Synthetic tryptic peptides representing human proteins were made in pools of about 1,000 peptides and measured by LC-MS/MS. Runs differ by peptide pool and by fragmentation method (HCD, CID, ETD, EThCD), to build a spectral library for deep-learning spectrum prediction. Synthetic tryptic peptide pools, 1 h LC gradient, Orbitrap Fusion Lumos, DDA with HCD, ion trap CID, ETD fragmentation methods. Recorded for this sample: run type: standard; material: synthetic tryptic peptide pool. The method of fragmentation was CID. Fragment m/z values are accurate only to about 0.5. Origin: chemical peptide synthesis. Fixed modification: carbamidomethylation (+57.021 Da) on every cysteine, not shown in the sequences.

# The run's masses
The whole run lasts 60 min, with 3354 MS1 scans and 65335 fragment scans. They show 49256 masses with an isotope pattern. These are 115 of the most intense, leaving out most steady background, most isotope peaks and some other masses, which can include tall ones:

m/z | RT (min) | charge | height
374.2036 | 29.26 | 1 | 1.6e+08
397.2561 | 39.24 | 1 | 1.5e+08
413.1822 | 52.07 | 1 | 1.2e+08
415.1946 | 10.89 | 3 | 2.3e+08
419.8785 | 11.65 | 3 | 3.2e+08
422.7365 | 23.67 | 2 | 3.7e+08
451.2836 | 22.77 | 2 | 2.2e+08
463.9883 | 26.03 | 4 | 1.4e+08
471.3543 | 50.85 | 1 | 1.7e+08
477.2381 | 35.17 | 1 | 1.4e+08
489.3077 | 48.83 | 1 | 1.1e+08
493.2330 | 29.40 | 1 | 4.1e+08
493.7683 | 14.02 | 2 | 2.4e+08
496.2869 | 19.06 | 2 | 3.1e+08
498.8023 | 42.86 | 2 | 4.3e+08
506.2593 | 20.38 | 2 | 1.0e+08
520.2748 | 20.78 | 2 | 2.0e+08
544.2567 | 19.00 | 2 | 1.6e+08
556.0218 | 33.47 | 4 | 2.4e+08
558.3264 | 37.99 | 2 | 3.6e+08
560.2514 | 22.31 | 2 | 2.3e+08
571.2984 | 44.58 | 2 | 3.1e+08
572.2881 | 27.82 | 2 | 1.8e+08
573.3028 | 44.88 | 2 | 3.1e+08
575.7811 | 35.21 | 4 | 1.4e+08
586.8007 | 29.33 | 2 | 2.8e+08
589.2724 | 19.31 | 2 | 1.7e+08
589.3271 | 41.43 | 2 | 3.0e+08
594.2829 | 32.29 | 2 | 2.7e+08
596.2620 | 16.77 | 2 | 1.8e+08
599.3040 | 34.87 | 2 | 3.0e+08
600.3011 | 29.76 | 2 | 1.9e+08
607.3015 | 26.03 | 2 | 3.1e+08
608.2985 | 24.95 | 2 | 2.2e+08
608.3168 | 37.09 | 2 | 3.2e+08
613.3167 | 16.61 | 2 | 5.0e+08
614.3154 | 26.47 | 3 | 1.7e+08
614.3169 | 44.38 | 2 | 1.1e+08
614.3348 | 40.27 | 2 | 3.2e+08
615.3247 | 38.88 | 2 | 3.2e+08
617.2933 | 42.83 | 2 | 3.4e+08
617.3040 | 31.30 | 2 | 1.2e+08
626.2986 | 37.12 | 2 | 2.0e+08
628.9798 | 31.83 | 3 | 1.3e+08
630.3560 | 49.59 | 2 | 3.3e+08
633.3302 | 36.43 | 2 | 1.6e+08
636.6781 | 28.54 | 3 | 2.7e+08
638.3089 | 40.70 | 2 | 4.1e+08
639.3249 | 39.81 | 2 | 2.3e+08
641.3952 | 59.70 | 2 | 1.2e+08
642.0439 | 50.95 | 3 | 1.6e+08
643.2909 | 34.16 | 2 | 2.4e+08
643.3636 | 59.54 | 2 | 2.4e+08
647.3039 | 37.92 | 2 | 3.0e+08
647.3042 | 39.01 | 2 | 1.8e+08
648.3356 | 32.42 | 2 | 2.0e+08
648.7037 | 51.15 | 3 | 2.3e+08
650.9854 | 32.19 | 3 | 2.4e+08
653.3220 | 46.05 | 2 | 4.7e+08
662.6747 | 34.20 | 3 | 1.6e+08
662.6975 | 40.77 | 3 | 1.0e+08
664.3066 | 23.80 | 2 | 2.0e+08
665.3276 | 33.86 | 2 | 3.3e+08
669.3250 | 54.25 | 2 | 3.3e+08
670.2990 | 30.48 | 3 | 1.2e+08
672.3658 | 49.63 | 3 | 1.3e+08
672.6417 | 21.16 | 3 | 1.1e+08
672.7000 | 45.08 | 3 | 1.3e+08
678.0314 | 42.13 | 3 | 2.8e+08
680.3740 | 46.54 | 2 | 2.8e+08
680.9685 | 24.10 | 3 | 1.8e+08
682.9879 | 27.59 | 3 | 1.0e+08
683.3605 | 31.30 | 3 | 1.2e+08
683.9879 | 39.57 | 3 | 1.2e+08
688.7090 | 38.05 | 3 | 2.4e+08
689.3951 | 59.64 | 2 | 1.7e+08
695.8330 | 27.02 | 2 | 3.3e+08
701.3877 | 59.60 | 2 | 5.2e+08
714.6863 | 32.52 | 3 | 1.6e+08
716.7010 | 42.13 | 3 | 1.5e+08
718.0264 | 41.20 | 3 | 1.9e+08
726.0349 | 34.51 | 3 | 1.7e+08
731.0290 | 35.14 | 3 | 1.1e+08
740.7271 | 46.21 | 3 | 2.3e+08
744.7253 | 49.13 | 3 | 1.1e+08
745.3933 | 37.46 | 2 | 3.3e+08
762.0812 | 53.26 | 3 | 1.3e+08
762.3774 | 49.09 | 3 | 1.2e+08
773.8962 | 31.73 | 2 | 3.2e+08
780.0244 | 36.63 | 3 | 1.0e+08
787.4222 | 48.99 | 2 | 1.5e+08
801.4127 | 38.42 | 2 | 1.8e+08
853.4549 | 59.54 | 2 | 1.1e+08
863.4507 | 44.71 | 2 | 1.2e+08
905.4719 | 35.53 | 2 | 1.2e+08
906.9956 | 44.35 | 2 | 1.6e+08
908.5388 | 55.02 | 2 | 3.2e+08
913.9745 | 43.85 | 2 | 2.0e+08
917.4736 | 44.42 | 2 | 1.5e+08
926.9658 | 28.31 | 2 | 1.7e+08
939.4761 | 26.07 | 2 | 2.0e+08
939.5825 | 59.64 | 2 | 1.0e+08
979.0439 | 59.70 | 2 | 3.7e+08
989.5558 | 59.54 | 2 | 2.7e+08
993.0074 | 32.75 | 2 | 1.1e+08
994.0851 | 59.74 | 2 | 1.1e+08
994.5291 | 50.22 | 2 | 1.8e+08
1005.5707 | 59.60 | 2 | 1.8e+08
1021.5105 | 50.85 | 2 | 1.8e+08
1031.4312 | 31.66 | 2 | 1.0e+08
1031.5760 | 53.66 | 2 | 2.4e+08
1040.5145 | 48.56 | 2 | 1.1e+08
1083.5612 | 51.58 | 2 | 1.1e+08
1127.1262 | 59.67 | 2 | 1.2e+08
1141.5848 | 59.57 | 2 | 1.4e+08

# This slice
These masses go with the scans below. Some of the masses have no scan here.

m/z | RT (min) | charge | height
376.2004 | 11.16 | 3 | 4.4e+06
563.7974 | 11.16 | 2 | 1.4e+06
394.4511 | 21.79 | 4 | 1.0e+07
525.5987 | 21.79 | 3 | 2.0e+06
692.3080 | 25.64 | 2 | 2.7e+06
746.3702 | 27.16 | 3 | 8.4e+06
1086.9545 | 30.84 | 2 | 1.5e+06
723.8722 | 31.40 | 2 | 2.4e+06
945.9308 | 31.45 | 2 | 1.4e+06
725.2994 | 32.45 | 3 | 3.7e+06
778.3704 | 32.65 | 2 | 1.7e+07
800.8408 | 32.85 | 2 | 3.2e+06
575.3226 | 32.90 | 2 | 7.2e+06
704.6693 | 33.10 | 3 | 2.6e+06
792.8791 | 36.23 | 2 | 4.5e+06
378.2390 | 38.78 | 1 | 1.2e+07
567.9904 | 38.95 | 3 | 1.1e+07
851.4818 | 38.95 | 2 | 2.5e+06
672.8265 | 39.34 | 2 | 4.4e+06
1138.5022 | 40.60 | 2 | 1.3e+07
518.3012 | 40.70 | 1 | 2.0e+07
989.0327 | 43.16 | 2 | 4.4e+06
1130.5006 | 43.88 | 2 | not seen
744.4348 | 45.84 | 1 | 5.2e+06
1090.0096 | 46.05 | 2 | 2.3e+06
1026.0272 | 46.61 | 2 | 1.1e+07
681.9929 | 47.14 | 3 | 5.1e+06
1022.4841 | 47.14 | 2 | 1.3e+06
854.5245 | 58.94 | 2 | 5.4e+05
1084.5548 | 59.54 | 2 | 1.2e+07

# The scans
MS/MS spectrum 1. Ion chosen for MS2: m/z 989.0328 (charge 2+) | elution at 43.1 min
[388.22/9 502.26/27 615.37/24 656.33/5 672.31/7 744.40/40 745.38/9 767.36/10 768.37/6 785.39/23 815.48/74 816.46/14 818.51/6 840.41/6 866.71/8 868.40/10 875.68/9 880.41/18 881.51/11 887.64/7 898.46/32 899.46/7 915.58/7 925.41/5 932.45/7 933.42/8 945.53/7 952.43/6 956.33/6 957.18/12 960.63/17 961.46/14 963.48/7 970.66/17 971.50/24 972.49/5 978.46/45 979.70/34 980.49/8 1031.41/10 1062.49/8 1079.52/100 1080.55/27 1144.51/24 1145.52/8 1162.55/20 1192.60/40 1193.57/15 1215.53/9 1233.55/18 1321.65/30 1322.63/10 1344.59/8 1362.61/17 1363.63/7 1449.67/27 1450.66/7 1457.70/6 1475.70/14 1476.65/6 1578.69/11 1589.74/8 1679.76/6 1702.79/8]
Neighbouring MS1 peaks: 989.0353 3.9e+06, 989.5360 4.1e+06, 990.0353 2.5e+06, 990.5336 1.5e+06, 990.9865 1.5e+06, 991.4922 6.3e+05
Leading candidate: ILATEQEITYAELNLQK 99%
Peak identities: 388.22 = y_3; 502.26 = y_4; 615.37 = y_5; 744.40 = y_6; 815.48 = y_7; 978.46 = y_8; 1079.52 = y_9; 1192.60 = y_10; 1321.65 = y_11; 1449.67 = y_12; 1578.69 = y_13; 1679.76 = y_14; 840.41 = y_14++; 932.45 = y_16++; 656.33 = b_6; 785.39 = b_7; 898.46 = b_8; 1162.55 = b_10; 1233.55 = b_11; 1362.61 = b_12; 1475.70 = b_13; 1589.74 = b_14; 1702.79 = b_15; 1062.49 = y_9-NH3; 767.36 = b_7-H2O; 880.41 = b_8-H2O; 1144.51 = b_10-H2O; 1215.53 = b_11-H2O; 1344.59 = b_12-H2O; 1457.70 = b_13-H2O; 971.50 = a_9; 745.38 = y_6 M+1; 816.46 = y_7 M+1; 881.51 = b_8-H2O M+1; 899.46 = b_8 M+1; 1080.55 = y_9 M+1; 1193.57 = y_10 M+1; 1322.63 = y_11 M+1; 1363.63 = b_12 M+1; 1450.66 = y_12 M+1; 1476.65 = b_13 M+1

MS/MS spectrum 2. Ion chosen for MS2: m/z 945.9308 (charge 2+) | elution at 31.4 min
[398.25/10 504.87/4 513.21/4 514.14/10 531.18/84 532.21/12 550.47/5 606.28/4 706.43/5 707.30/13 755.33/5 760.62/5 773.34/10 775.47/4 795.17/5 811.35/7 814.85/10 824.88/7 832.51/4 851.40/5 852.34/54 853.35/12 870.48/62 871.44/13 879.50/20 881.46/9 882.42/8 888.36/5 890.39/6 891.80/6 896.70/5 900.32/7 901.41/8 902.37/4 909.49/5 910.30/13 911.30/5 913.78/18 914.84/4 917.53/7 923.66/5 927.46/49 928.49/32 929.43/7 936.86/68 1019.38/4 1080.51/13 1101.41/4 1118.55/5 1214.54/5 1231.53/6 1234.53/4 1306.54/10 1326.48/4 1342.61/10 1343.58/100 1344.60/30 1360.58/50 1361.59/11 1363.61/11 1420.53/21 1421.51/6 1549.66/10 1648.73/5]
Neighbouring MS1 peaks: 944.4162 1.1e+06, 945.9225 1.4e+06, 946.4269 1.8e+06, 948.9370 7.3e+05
Leading candidate: QNVEGGPEGLHLEPGNED 99%
Peak identities: 531.18 = y_5; 773.34 = y_7; 910.30 = y_8; 1080.51 = y_10; 1306.54 = y_12; 1363.61 = y_13; 1420.53 = y_14; 1549.66 = y_15; 775.47 = y_15++; 1648.73 = y_16; 824.88 = y_16++; 811.35 = b_8; 1118.55 = b_11; 1231.53 = b_12; 1360.58 = b_13; 814.85 = b_16++; 879.50 = b_17++; 513.21 = y_5-H2O; 514.14 = y_5-NH3; 755.33 = y_7-H2O; 851.40 = b_9-NH3; 1101.41 = b_11-NH3; 1214.54 = b_12-NH3; 1342.61 = b_13-H2O; 1343.58 = b_13-NH3; 936.86 = precursor-H2O++; 532.21 = y_5 M+1; 911.30 = y_8 M+1; 1344.60 = b_13-NH3 M+1; 1361.59 = b_13 M+1; 1421.51 = y_14 M+1

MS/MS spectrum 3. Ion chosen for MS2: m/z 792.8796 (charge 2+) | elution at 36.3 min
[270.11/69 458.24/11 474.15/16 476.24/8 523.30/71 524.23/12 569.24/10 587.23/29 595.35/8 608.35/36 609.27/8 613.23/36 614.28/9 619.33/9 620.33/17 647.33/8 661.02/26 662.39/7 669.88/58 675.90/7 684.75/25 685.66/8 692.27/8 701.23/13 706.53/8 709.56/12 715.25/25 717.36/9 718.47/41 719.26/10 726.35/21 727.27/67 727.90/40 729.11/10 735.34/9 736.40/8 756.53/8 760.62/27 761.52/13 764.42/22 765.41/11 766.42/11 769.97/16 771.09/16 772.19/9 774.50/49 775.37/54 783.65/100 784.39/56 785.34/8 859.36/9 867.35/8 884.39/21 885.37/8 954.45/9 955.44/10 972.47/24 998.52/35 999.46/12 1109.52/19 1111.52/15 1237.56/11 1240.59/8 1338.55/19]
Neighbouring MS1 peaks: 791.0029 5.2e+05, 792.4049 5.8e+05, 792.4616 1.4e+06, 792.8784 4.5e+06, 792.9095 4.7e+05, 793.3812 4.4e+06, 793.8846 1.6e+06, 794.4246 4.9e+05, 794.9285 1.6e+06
Leading candidate: DTQELNSALHQTDL 99%
Peak identities: 476.24 = y_4; 613.23 = y_5; 726.35 = y_6; 884.39 = y_8; 998.52 = y_9; 1111.52 = y_10; 1240.59 = y_11; 684.75 = y_12++; 735.34 = y_13++; 474.15 = b_4; 587.23 = b_5; 701.23 = b_6; 859.36 = b_8; 972.47 = b_9; 1109.52 = b_10; 1237.56 = b_11; 619.33 = b_11++; 1338.55 = b_12; 669.88 = b_12++; 727.27 = b_13++; 458.24 = y_4-H2O; 595.35 = y_5-H2O; 867.35 = y_8-NH3; 675.90 = y_12-H2O++; 569.24 = b_5-H2O; 954.45 = b_9-H2O; 955.44 = b_9-NH3; 783.65 = precursor-H2O++; 614.28 = y_5 M+1; 885.37 = y_8 M+1; 999.46 = y_9 M+1

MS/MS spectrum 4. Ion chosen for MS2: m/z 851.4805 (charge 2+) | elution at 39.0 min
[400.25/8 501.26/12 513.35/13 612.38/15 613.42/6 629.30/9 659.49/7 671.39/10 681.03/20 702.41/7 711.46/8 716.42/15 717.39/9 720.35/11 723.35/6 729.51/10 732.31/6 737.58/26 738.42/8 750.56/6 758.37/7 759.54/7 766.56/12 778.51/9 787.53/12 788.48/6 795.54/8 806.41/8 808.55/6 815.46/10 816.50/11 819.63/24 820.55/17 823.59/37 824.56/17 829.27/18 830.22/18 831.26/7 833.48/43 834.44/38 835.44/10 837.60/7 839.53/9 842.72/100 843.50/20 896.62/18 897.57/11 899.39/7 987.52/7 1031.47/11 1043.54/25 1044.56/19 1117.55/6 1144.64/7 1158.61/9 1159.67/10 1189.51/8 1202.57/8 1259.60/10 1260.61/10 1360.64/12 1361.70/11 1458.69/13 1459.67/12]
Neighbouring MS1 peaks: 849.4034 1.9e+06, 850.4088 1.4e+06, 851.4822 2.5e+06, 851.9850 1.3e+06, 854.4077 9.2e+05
Leading candidate: EVITTDFGQVVLRPK 99%
Peak identities: 400.25 = y_3; 513.35 = y_4; 612.38 = y_5; 711.46 = y_6; 839.53 = y_7; 896.62 = y_8; 1043.54 = y_9; 1158.61 = y_10; 1259.60 = y_11; 1360.64 = y_12; 681.03 = y_12++; 737.58 = y_13++; 806.41 = b_7; 1189.51 = b_11; 1458.69 = b_13; 842.72 = precursor-H2O++; 613.42 = y_5 M+1; 897.57 = y_8 M+1; 1044.56 = y_9 M+1; 1361.70 = y_12 M+1; 1459.67 = b_13 M+1

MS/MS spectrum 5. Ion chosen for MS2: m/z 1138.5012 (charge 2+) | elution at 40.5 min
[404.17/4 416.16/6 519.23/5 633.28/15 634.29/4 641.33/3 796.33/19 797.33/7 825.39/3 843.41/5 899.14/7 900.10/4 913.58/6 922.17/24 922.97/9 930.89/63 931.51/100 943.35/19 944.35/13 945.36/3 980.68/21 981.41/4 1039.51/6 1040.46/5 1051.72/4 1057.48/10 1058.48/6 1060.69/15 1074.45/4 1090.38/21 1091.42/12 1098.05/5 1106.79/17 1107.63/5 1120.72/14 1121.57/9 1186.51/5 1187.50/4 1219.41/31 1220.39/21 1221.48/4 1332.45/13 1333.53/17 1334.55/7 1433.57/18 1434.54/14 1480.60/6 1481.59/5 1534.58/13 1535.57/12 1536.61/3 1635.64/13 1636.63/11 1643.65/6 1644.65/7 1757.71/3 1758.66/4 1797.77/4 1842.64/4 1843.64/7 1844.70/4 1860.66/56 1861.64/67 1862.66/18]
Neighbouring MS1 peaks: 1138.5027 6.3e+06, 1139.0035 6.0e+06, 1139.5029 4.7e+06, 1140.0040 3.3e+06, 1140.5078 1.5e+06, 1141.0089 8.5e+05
Leading candidate: GVCVPQTTTLEM(+15.99)FYNDNDR 99%
Peak identities: 404.17 = y_3; 519.23 = y_4; 633.28 = y_5; 796.33 = y_6; 943.35 = y_7; 1090.38 = y_8; 1219.41 = y_9; 1332.45 = y_10; 1433.57 = y_11; 1534.58 = y_12; 1635.64 = y_13; 1860.66 = y_15; 930.89 = y_15++; 980.68 = y_16++; 1060.69 = y_17++; 416.16 = b_4; 641.33 = b_6; 843.41 = b_8; 1057.48 = b_10; 1186.51 = b_11; 1333.53 = b_12; 1480.60 = b_13; 1643.65 = b_14; 1757.71 = b_15; 1842.64 = y_15-H2O; 1843.64 = y_15-NH3; 825.39 = b_8-H2O; 1039.51 = b_10-H2O; 634.29 = y_5 M+1; 797.33 = y_6 M+1; 1058.48 = b_10 M+1; 1091.42 = y_8 M+1; 1187.50 = b_11 M+1; 1220.39 = y_9 M+1; 1334.55 = b_12 M+1; 1434.54 = y_11 M+1; 1481.59 = b_13 M+1; 1535.57 = y_12 M+1; 1636.63 = y_13 M+1; 1644.65 = b_14 M+1; 1758.66 = b_15 M+1; 1844.70 = y_15-NH3 M+1; 1861.64 = y_15 M+1

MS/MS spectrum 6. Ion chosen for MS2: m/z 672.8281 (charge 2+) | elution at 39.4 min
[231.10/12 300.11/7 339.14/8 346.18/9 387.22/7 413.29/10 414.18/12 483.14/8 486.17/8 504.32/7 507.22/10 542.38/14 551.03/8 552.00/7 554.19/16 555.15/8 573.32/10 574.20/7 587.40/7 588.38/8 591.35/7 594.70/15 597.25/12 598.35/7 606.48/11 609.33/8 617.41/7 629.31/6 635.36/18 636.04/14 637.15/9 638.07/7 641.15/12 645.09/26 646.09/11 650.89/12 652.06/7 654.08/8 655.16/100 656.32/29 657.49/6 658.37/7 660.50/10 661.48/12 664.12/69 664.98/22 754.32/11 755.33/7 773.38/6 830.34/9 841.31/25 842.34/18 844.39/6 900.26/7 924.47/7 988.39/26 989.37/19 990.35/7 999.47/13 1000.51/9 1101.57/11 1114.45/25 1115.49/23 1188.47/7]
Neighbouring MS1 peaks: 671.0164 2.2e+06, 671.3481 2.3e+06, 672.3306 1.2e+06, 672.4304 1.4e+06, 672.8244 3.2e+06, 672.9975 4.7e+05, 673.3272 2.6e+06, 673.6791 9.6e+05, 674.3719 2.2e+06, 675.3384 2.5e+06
Leading candidate: GVSIFSVTAHDPD 99%
Peak identities: 231.10 = y_2; 346.18 = y_3; 483.14 = y_4; 554.19 = y_5; 655.16 = y_6; 754.32 = y_7; 841.31 = y_8; 988.39 = y_9; 1101.57 = y_10; 1188.47 = y_11; 594.70 = y_11++; 504.32 = b_5; 591.35 = b_6; 999.47 = b_10; 1114.45 = b_11; 606.48 = b_12++; 542.38 = y_10-H2O++; 339.14 = b_4-H2O; 486.17 = b_5-H2O; 573.32 = b_6-H2O; 773.38 = b_8-H2O; 844.39 = b_9-H2O; 664.12 = precursor-H2O++; 656.32 = y_6 M+1; 989.37 = y_9 M+1; 1000.51 = b_10 M+1

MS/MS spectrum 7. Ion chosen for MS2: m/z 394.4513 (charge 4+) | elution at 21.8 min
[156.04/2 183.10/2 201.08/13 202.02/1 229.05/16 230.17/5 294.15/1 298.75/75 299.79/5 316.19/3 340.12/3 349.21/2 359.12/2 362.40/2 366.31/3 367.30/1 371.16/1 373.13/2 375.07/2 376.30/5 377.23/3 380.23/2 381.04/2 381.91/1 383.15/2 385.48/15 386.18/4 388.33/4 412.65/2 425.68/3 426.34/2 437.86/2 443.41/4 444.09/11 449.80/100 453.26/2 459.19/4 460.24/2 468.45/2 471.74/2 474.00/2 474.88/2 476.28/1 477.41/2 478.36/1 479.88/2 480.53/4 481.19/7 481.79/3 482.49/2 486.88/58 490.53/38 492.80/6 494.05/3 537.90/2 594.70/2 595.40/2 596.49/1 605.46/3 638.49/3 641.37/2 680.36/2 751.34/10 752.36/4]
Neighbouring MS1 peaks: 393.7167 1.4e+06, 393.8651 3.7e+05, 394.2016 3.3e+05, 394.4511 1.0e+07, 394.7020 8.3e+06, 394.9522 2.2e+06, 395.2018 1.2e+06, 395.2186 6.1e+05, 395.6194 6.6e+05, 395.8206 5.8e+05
Leading candidate: VEASNLHLDHRFH 99%
Peak identities: 156.04 = y_1; 459.19 = y_3; 638.49 = y_10++; 449.80 = y_11+++; 229.05 = b_2; 751.34 = b_7; 376.30 = b_7++; 490.53 = b_9++; 201.08 = a_2; 298.75 = b_6-H2O++ or y_4++; 752.36 = b_7 M+1

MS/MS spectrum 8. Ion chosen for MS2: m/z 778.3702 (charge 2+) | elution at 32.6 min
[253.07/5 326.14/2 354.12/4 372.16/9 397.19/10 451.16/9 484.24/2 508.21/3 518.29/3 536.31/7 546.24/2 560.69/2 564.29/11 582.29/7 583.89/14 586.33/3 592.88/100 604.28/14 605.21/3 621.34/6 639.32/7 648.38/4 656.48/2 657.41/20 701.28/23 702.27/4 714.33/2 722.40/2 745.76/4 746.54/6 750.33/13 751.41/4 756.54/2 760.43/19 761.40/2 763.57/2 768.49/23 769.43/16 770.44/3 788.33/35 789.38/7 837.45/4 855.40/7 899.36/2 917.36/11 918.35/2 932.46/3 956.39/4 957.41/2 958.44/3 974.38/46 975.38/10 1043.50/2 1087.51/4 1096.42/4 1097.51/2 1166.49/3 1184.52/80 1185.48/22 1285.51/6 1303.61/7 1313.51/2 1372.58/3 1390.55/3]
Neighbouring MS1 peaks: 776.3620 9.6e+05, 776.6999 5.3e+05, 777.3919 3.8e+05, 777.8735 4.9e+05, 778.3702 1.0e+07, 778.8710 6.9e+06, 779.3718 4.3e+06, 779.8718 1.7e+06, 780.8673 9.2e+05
Leading candidate: ELEPLGESPHTLSM(+15.99) 99%
Peak identities: 253.07 = y_2; 604.28 = y_5; 701.28 = y_6; 788.33 = y_7; 917.36 = y_8; 974.38 = y_9; 1087.51 = y_10; 1184.52 = y_11; 592.88 = y_11++; 1313.51 = y_12; 657.41 = y_12++; 372.16 = b_3; 582.29 = b_5; 639.32 = b_6; 768.49 = b_7; 855.40 = b_8; 1303.61 = b_12; 1390.55 = b_13; 586.33 = y_5-H2O; 899.36 = y_8-H2O; 956.39 = y_9-H2O; 1166.49 = y_11-H2O; 583.89 = y_11-H2O++; 354.12 = b_3-H2O; 451.16 = b_4-H2O; 564.29 = b_5-H2O; 621.34 = b_6-H2O; 750.33 = b_7-H2O; 837.45 = b_8-H2O; 1372.58 = b_13-H2O; 605.21 = y_5 M+1; 702.27 = y_6 M+1; 751.41 = b_7-H2O M+1; 789.38 = y_7 M+1; 918.35 = y_8 M+1; 957.41 = y_9-H2O M+1; 975.38 = y_9 M+1; 1185.48 = y_11 M+1

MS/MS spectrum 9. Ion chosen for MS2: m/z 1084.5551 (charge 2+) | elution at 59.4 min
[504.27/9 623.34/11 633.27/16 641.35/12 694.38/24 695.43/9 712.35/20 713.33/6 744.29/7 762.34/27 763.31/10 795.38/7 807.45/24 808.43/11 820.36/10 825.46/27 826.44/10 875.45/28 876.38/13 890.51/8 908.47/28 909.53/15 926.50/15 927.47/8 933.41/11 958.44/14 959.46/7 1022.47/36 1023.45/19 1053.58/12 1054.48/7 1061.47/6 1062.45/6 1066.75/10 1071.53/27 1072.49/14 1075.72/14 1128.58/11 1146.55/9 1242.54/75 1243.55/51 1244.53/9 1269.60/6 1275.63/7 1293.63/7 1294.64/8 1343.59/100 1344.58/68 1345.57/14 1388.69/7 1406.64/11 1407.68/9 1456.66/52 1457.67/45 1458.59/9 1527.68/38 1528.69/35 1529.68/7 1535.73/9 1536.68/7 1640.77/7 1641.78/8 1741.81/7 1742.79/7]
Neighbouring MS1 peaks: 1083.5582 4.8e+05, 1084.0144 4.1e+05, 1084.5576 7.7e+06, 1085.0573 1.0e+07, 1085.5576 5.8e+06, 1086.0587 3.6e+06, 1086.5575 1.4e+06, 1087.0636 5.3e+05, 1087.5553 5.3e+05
Leading candidate: SPLETLALTYGFLEEEDLK 99%
Peak identities: 504.27 = y_4; 633.27 = y_5; 762.34 = y_6; 875.45 = y_7; 1022.47 = y_8; 1242.54 = y_10; 1343.59 = y_11; 1456.66 = y_12; 1527.68 = y_13; 1640.77 = y_14; 1741.81 = y_15; 641.35 = b_6; 712.35 = b_7; 825.46 = b_8; 926.50 = b_9; 1146.55 = b_11; 1293.63 = b_12; 1406.64 = b_13; 1535.73 = b_14; 744.29 = y_6-H2O; 1061.47 = y_9-H2O; 623.34 = b_6-H2O; 694.38 = b_7-H2O; 807.45 = b_8-H2O; 908.47 = b_9-H2O; 1071.53 = b_10-H2O; 1128.58 = b_11-H2O; 1275.63 = b_12-H2O; 1388.69 = b_13-H2O; 1075.72 = precursor-H2O++; 695.43 = b_7-H2O M+1; 713.33 = b_7 M+1; 763.31 = y_6 M+1; 808.43 = b_8-H2O M+1; 826.44 = b_8 M+1; 876.38 = y_7 M+1; 909.53 = b_9-H2O M+1; 927.47 = b_9 M+1; 1023.45 = y_8 M+1; 1072.49 = b_10-H2O M+1; 1243.55 = y_10 M+1; 1344.58 = y_11 M+1; 1407.68 = b_13 M+1; 1457.67 = y_12 M+1; 1528.69 = y_13 M+1; 1536.68 = b_14 M+1; 1641.78 = y_14 M+1; 1742.79 = y_15 M+1

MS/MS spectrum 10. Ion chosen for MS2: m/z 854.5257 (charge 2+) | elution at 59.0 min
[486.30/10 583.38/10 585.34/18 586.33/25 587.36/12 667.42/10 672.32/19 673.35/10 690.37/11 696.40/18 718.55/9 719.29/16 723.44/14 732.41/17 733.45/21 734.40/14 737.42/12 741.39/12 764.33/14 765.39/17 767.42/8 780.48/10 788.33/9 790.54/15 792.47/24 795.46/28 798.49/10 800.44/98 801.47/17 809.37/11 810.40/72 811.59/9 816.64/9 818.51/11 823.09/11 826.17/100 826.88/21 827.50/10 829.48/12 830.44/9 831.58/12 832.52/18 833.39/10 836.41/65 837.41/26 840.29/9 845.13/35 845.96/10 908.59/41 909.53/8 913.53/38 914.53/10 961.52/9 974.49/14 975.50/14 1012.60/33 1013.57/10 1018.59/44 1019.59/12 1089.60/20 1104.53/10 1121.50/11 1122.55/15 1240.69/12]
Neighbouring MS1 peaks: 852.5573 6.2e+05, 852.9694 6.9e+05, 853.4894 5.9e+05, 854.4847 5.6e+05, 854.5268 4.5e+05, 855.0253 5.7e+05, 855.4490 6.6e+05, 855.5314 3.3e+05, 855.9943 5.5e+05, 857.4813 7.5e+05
Leading candidate: LAGLLDLNNAILQLVK 80%; alternatively other 20%
Peak identities: 1012.60 = y_9; 1240.69 = y_11; 583.38 = b_6; 696.40 = b_7; 810.40 = b_8; 792.47 = b_8-H2O; 845.13 = precursor-H2O++; 811.59 = b_8 M+1; 1013.57 = y_9 M+1

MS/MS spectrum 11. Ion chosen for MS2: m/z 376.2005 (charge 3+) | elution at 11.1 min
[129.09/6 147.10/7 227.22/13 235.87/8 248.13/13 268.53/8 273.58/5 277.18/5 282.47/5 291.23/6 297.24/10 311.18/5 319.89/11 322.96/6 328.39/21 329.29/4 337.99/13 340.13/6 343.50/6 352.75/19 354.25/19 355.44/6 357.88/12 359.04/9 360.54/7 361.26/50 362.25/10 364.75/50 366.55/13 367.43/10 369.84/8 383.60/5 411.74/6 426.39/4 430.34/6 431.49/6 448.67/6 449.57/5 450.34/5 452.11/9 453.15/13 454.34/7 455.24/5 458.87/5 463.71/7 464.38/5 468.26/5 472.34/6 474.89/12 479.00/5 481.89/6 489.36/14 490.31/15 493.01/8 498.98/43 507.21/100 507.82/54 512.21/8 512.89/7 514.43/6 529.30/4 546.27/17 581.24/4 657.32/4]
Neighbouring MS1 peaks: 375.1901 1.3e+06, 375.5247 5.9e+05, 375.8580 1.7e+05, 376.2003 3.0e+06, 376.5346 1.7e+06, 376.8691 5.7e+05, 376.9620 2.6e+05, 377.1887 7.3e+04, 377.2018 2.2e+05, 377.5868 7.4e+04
Leading candidate: LSHDQGQLTK 99%
Peak identities: 147.10 = y_1; 248.13 = y_2; 361.26 = y_3; 489.36 = y_4; 546.27 = y_5; 273.58 = y_5++; 463.71 = y_8++; 507.21 = y_9++; 453.15 = b_4; 227.22 = b_4++; 581.24 = b_5; 319.89 = b_6++; 383.60 = b_7++; 129.09 = y_1-H2O; 362.25 = y_3 M+1

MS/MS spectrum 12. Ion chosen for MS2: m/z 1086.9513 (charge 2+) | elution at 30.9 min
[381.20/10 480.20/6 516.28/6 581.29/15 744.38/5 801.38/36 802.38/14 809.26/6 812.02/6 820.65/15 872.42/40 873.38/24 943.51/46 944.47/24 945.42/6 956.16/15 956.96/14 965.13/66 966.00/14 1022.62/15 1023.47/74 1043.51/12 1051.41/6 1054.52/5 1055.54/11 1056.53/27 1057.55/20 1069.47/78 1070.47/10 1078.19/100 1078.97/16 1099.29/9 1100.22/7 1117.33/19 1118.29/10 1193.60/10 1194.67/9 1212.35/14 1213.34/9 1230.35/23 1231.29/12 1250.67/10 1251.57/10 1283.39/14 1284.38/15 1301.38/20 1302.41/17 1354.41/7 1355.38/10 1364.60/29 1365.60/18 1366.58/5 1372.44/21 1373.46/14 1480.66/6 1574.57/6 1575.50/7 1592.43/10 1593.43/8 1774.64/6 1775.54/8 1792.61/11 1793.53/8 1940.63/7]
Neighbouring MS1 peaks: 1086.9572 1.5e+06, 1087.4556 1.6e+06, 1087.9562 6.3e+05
Leading candidate: EDCECDNGHLAAGYTVFSK 99%
Peak identities: 381.20 = y_3; 480.20 = y_4; 581.29 = y_5; 744.38 = y_6; 801.38 = y_7; 872.42 = y_8; 943.51 = y_9; 1056.53 = y_10; 1193.60 = y_11; 1250.67 = y_12; 1364.60 = y_13; 820.65 = y_15++; 965.13 = y_17++; 1022.62 = y_18++; 809.26 = b_6; 1117.33 = b_9; 1230.35 = b_10; 1301.38 = b_11; 1372.44 = b_12; 1592.43 = b_14; 1792.61 = b_16; 516.28 = b_4-H2O; 1099.29 = b_9-H2O; 1212.35 = b_10-H2O; 1283.39 = b_11-H2O; 1284.38 = b_11-NH3; 1354.41 = b_12-H2O; 1355.38 = b_12-NH3; 1574.57 = b_14-H2O; 1575.50 = b_14-NH3; 1774.64 = b_16-H2O; 1775.54 = b_16-NH3; 1078.19 = precursor-H2O++; 802.38 = y_7 M+1; 873.38 = y_8 M+1; 944.47 = y_9 M+1; 1057.55 = y_10 M+1; 1118.29 = b_9 M+1; 1194.67 = y_11 M+1; 1231.29 = b_10 M+1; 1251.57 = y_12 M+1; 1302.41 = b_11 M+1; 1365.60 = y_13 M+1; 1373.46 = b_12 M+1; 1593.43 = b_14 M+1; 1793.53 = b_16 M+1

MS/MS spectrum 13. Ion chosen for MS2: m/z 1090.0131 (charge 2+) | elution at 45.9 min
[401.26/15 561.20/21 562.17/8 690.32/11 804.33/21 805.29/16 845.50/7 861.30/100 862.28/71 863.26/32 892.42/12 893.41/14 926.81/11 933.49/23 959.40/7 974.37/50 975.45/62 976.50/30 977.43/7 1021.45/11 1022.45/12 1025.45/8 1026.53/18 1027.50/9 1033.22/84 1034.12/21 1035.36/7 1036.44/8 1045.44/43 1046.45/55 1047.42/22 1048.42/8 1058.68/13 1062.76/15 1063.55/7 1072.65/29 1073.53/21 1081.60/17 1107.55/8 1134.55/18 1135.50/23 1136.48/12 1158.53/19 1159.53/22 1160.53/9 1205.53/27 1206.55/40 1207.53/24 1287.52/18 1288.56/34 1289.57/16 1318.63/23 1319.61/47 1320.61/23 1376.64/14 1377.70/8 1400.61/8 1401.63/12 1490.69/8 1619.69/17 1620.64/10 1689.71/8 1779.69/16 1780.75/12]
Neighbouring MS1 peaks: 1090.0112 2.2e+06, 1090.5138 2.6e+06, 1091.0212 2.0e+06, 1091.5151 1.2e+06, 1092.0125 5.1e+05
Leading candidate: VEVYCQIELALGNECPER 99%
Peak identities: 401.26 = y_3; 561.20 = y_4; 690.32 = y_5; 804.33 = y_6; 861.30 = y_7; 974.37 = y_8; 1045.44 = y_9; 1158.53 = y_10; 1287.52 = y_11; 1400.61 = y_12; 892.42 = b_7; 1021.45 = b_8; 1134.55 = b_9; 1205.53 = b_10; 1318.63 = b_11; 562.17 = y_4 M+1; 862.28 = y_7 M+1

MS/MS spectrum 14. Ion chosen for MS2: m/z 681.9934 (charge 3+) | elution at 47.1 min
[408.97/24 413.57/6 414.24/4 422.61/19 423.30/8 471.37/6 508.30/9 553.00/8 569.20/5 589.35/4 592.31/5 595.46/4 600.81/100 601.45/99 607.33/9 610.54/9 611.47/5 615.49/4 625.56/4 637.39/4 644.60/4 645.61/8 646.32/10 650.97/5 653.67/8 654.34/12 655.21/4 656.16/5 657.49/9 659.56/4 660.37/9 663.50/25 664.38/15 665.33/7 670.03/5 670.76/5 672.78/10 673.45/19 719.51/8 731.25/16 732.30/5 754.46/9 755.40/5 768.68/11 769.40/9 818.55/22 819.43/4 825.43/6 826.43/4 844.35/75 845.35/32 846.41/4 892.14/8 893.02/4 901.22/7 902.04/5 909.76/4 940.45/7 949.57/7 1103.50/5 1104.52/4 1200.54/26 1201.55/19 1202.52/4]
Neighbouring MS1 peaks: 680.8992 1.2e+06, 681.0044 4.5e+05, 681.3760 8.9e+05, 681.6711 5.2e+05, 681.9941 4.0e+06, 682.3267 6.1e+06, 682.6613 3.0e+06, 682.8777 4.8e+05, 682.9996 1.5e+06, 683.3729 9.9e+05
Leading candidate: SGRDEDALPYDAFVVFDK 99%
Peak identities: 508.30 = y_4; 607.33 = y_5; 754.46 = y_6; 825.43 = y_7; 940.45 = y_8; 1103.50 = y_9; 1200.54 = y_10; 600.81 = y_10++; 657.49 = y_11++; 660.37 = b_6; 731.25 = b_7; 844.35 = b_8; 422.61 = b_8++; 553.00 = b_10++; 610.54 = b_11++; 768.68 = b_14++; 818.55 = b_15++; 949.57 = b_17++; 589.35 = y_5-H2O; 732.30 = b_7 M+1; 755.40 = y_6 M+1; 845.35 = b_8 M+1; 1201.55 = y_10 M+1

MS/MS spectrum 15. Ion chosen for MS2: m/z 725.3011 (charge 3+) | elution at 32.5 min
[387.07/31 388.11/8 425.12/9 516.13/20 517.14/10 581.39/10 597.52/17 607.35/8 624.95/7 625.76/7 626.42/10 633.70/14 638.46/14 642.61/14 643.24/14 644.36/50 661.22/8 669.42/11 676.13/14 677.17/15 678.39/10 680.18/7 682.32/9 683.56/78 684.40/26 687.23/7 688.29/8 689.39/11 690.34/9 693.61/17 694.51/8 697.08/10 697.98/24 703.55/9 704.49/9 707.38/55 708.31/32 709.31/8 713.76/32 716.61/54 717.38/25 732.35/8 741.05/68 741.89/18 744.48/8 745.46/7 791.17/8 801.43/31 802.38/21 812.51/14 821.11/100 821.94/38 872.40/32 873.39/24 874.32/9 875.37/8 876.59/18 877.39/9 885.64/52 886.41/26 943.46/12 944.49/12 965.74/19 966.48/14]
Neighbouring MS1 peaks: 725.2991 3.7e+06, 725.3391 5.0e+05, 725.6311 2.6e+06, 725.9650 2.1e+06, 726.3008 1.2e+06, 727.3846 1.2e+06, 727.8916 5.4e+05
Compared with scan 12, this peptide measures about 0.99 Da heavier. Shared peaks include scan 12's y_5, y_6, y_7, y_8, y_9 and y_15++.
Leading candidate: EDCECDN(+0.98)GHLAAGYTVFSK 90%
Peak identities: 581.39 = y_5; 744.48 = y_6; 801.43 = y_7; 872.40 = y_8; 943.46 = y_9; 597.52 = y_11++; 625.76 = y_12++; 683.56 = y_13++; 741.05 = y_14++; 821.11 = y_15++; 885.64 = y_16++; 965.74 = y_17++; 644.36 = y_17+++; 687.23 = b_12++; 387.07 = b_3-H2O; 516.13 = b_4-H2O; 676.13 = b_5-H2O; 791.17 = b_6-H2O; 388.11 = b_3-H2O M+1; 802.38 = y_7 M+1

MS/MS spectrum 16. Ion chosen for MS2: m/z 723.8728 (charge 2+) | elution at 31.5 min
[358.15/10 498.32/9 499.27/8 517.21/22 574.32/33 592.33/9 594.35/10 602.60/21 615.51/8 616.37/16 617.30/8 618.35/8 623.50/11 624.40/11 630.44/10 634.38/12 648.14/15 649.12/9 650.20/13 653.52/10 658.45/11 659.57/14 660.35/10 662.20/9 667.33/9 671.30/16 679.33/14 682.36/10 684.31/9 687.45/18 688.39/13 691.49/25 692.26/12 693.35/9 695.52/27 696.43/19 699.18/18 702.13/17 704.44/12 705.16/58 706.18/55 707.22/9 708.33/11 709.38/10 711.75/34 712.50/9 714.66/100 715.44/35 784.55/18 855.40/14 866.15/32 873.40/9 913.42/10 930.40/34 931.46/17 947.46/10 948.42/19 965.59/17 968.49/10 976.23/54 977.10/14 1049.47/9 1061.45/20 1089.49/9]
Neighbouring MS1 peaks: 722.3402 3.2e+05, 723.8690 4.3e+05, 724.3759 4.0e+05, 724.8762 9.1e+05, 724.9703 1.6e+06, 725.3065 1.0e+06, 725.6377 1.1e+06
Leading candidate: NTGIICTIGPASRS 99%
Peak identities: 517.21 = y_5; 574.32 = y_6; 687.45 = y_7; 948.42 = y_9; 1061.45 = y_10; 616.37 = y_12++; 873.40 = b_8; 930.40 = b_9; 855.40 = b_8-H2O; 913.42 = b_9-NH3; 358.15 = a_4; 714.66 = precursor-H2O++; 931.46 = b_9 M+1

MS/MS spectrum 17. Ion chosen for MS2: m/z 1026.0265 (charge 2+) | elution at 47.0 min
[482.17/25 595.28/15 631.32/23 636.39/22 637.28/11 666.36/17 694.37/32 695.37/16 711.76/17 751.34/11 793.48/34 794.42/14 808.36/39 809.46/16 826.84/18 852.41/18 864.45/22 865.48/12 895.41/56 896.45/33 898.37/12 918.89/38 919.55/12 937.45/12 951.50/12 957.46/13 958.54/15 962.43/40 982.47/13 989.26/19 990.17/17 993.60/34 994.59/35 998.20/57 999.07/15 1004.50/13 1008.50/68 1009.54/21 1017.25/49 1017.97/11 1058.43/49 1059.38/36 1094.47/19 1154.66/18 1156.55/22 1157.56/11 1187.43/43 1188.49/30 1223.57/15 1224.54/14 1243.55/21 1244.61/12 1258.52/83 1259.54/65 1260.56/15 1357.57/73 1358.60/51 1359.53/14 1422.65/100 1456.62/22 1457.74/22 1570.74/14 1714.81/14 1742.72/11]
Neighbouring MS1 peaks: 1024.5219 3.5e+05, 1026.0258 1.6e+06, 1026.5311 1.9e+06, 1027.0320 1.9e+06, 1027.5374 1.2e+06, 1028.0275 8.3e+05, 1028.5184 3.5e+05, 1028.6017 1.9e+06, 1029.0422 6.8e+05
Leading candidate: PLVGDLVVAEYSGDNAIYR 99%
Peak identities: 636.39 = y_5; 751.34 = y_6; 808.36 = y_7; 895.41 = y_8; 1058.43 = y_9; 1187.43 = y_10; 1258.52 = y_11; 1357.57 = y_12; 1456.62 = y_13; 482.17 = b_5; 595.28 = b_6; 694.37 = b_7; 793.48 = b_8; 864.45 = b_9; 993.60 = b_10; 1156.55 = b_11; 1243.55 = b_12; 666.36 = a_7; 1017.25 = precursor-H2O++; 637.28 = y_5 M+1; 695.37 = b_7 M+1; 794.42 = b_8 M+1; 809.46 = y_7 M+1; 865.48 = b_9 M+1; 896.45 = y_8 M+1; 1059.38 = y_9 M+1; 1157.56 = b_11 M+1; 1188.49 = y_10 M+1; 1244.61 = b_12 M+1; 1259.54 = y_11 M+1; 1358.60 = y_12 M+1; 1457.74 = y_13 M+1

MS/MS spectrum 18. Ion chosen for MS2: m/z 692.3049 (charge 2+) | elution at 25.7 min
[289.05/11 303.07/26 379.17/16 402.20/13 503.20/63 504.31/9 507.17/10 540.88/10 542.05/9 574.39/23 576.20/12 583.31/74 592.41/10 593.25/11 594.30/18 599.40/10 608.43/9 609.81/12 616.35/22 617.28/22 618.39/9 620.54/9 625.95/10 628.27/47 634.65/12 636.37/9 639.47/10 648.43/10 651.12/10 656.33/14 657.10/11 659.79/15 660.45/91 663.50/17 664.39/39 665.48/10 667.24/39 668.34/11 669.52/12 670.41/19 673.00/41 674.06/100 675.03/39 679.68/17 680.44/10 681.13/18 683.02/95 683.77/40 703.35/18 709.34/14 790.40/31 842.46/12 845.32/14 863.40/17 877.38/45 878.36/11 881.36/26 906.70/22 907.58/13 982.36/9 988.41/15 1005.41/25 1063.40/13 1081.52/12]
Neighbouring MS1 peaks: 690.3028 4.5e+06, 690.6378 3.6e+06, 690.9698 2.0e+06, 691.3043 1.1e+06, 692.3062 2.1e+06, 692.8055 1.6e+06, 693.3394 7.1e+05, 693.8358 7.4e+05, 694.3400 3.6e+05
Leading candidate: AFCQSSSLTVHM(+15.99) 99%
Peak identities: 303.07 = y_2; 402.20 = y_3; 503.20 = y_4; 616.35 = y_5; 703.35 = y_6; 790.40 = y_7; 877.38 = y_8; 1005.41 = y_9; 583.31 = y_10++; 379.17 = b_3; 507.17 = b_4; 594.30 = b_5; 881.36 = b_8; 982.36 = b_9; 1081.52 = b_10; 988.41 = y_9-NH3; 576.20 = b_5-H2O; 863.40 = b_8-H2O; 1063.40 = b_10-H2O; 683.02 = precursor-H2O++; 504.31 = y_4 M+1; 878.36 = y_8 M+1

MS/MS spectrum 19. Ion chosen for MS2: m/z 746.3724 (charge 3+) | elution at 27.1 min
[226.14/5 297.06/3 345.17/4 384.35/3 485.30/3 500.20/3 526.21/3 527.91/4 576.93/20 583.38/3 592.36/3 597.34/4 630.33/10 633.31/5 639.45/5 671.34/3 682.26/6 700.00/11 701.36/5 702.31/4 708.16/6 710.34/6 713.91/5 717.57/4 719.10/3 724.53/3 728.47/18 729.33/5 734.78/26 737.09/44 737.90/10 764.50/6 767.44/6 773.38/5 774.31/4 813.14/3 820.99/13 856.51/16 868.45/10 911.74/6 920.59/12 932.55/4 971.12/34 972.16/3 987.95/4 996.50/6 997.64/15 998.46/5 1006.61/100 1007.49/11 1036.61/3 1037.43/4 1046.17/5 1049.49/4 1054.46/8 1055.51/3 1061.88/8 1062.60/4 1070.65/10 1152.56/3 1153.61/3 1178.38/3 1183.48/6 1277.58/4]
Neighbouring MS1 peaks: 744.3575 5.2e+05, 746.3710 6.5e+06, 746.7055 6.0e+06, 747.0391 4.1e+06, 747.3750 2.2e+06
Leading candidate: PQATQALESQEWTHQQQVK 99%
Peak identities: 630.33 = y_5; 767.44 = y_6; 868.45 = y_7; 700.00 = y_11++; 764.50 = y_12++; 820.99 = y_13++; 856.51 = y_14++; 920.59 = y_15++; 971.12 = y_16++; 1006.61 = y_17++; 1070.65 = y_18++; 226.14 = b_2; 297.06 = b_3; 526.21 = b_5; 597.34 = b_6; 710.34 = b_7; 932.55 = b_16++; 996.50 = b_17++; 1046.17 = b_18++; 997.64 = y_17-H2O++; 1054.46 = y_8 or b_10

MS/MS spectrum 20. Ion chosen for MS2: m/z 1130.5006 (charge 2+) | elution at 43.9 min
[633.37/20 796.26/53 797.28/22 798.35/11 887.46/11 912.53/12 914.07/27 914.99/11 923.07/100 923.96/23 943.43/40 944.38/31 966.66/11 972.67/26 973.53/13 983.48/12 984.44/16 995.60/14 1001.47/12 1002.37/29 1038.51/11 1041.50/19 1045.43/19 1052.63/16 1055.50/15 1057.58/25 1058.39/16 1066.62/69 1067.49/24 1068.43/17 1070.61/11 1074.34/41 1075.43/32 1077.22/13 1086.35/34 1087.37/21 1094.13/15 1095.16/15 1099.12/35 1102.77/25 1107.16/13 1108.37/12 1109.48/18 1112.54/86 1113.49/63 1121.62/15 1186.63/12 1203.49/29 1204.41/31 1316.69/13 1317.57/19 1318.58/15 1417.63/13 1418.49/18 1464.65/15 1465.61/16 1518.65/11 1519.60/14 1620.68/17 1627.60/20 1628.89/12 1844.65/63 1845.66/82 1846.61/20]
Relative to scan 5, the neutral mass is about 16.00 Da lighter. Shared peaks include scan 5's b_10, b_11, y_5, y_6 and y_7. Shifted by that mass: that scan's b_12 to 1317.57, b_13 to 1464.65, b_14 to 1627.60, y_8 to 1074.34, y_9 to 1203.49.
Leading candidate: GVCVPQTTTLEMFYNDNDR 99%
Peak identities: 633.37 = y_5; 796.26 = y_6; 943.43 = y_7; 1074.34 = y_8; 1203.49 = y_9; 1316.69 = y_10; 1417.63 = y_11; 1518.65 = y_12; 1844.65 = y_15; 923.07 = y_15++; 972.67 = y_16++; 1052.63 = y_17++; 1057.58 = b_10; 1186.63 = b_11; 1317.57 = b_12; 1464.65 = b_13; 1627.60 = b_14; 1121.62 = precursor-H2O++; 797.28 = y_6 M+1; 1058.39 = b_10 M+1; 1075.43 = y_8 M+1; 1318.58 = b_12 M+1; 1465.61 = b_13 M+1; 1845.66 = y_15 M+1

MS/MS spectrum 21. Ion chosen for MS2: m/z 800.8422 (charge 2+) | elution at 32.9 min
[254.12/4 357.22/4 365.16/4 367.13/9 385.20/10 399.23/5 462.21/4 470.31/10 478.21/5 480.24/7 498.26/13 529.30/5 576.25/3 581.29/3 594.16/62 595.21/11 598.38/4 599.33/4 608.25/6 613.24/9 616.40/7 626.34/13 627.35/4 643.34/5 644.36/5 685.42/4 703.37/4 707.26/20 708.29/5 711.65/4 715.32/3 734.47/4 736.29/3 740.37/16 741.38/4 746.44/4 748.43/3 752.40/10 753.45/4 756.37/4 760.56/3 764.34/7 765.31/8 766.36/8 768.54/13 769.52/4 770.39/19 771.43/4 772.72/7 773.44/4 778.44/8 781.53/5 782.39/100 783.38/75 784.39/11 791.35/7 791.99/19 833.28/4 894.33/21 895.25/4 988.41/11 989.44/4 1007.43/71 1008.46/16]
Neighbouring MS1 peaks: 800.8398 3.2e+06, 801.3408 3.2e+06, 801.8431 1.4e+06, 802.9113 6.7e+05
Leading candidate: DSHSGEPALLPCGTC 90%
Peak identities: 594.16 = y_5; 707.26 = y_6; 988.41 = y_9; 613.24 = b_6; 894.33 = b_9; 1007.43 = b_10; 791.99 = precursor-H2O++; 708.29 = y_6 M+1; 895.25 = b_9 M+1; 1008.46 = b_10 M+1

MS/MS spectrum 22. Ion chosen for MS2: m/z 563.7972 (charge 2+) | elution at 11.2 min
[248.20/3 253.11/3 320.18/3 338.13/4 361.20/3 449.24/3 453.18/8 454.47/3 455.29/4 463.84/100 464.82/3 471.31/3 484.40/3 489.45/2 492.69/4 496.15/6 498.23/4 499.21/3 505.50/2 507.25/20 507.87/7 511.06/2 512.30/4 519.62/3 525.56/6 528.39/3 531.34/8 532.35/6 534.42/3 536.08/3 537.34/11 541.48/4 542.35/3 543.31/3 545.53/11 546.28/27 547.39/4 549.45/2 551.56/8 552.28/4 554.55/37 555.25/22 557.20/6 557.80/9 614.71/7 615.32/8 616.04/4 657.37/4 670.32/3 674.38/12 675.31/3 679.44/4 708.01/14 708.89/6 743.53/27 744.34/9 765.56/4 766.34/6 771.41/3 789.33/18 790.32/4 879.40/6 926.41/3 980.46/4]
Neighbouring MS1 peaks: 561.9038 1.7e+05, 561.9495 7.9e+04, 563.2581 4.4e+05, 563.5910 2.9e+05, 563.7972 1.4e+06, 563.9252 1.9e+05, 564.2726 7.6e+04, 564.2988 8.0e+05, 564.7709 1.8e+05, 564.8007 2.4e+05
The same neutral mass as scan 11, at another charge and at about the same time. Shared peaks include scan 11's b_4, y_2, y_3, y_5, y_8++ and y_9++.
Leading candidate: LSHDQGQLTK 99%
Peak identities: 248.20 = y_2; 361.20 = y_3; 546.28 = y_5; 674.38 = y_6; 789.33 = y_7; 926.41 = y_8; 463.84 = y_8++; 507.25 = y_9++; 338.13 = b_3; 453.18 = b_4; 766.34 = b_7; 879.40 = b_8; 980.46 = b_9; 471.31 = y_4-H2O; 657.37 = y_6-NH3; 771.41 = y_7-H2O; 320.18 = b_3-H2O; 554.55 = precursor-H2O++; 547.39 = y_5 M+1; 675.31 = y_6 M+1; 790.32 = y_7 M+1

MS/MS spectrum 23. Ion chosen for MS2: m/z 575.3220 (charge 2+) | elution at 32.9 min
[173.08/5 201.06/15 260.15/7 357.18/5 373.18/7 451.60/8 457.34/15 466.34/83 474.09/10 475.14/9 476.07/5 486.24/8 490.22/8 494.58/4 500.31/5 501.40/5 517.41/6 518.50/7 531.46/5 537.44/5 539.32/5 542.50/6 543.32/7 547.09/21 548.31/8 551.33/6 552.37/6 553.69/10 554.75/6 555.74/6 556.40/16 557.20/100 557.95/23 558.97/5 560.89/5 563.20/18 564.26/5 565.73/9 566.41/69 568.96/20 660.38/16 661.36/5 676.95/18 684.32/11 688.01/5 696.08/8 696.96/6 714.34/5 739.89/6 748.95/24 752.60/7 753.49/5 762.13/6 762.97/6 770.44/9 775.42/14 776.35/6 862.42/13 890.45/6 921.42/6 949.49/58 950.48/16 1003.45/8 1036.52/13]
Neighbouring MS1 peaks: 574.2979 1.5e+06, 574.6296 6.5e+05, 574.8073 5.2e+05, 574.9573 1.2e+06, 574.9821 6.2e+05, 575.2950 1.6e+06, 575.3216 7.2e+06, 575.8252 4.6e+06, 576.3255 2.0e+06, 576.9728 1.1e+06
Leading candidate: LSSSDSSLLLK 99%
Peak identities: 373.18 = y_3; 486.24 = y_4; 660.38 = y_6; 775.42 = y_7; 862.42 = y_8; 949.49 = y_9; 1036.52 = y_10; 201.06 = b_2; 490.22 = b_5; 890.45 = b_9; 1003.45 = b_10; 556.40 = y_5-NH3; 466.34 = y_9-H2O++; 357.18 = b_4-H2O; 173.08 = a_2; 566.41 = precursor-H2O++; 661.36 = y_6 M+1; 776.35 = y_7 M+1; 950.48 = y_9 M+1

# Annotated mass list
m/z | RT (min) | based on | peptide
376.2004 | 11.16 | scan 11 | LSHDQGQLTK
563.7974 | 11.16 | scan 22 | LSHDQGQLTK
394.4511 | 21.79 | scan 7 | VEASNLHLDHRFH
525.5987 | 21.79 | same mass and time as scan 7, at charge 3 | VEASNLHLDHRFH
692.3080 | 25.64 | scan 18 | AFCQSSSLTVHM(+15.99)
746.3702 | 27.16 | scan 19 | PQATQALESQEWTHQQQVK
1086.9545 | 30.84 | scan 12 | EDCECDNGHLAAGYTVFSK
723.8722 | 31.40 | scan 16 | NTGIICTIGPASRS
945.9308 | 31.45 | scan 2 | QNVEGGPEGLHLEPGNED
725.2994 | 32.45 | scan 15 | EDCECDN(+0.98)GHLAAGYTVFSK
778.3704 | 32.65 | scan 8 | ELEPLGESPHTLSM(+15.99)
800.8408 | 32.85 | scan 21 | DSHSGEPALLPCGTC
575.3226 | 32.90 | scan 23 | LSSSDSSLLLK
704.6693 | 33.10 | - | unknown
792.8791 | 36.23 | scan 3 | DTQELNSALHQTDL
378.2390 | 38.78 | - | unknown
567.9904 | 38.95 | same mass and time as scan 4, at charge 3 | EVITTDFGQVVLRPK
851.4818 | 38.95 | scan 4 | EVITTDFGQVVLRPK
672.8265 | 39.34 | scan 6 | GVSIFSVTAHDPD
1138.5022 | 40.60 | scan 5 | GVCVPQTTTLEM(+15.99)FYNDNDR
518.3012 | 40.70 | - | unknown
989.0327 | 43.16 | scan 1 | ILATEQEITYAELNLQK
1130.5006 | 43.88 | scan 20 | GVCVPQTTTLEMFYNDNDR
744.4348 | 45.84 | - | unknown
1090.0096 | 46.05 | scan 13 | VEVYCQIELALGNECPER
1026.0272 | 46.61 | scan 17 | PLVGDLVVAEYSGDNAIYR
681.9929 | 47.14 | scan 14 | SGRDEDALPYDAFVVFDK
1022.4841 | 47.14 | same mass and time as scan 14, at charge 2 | SGRDEDALPYDAFVVFDK
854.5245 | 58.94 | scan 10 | LAGLLDLNNAILQLVK (uncertain)
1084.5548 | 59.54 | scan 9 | SPLETLALTYGFLEEEDLK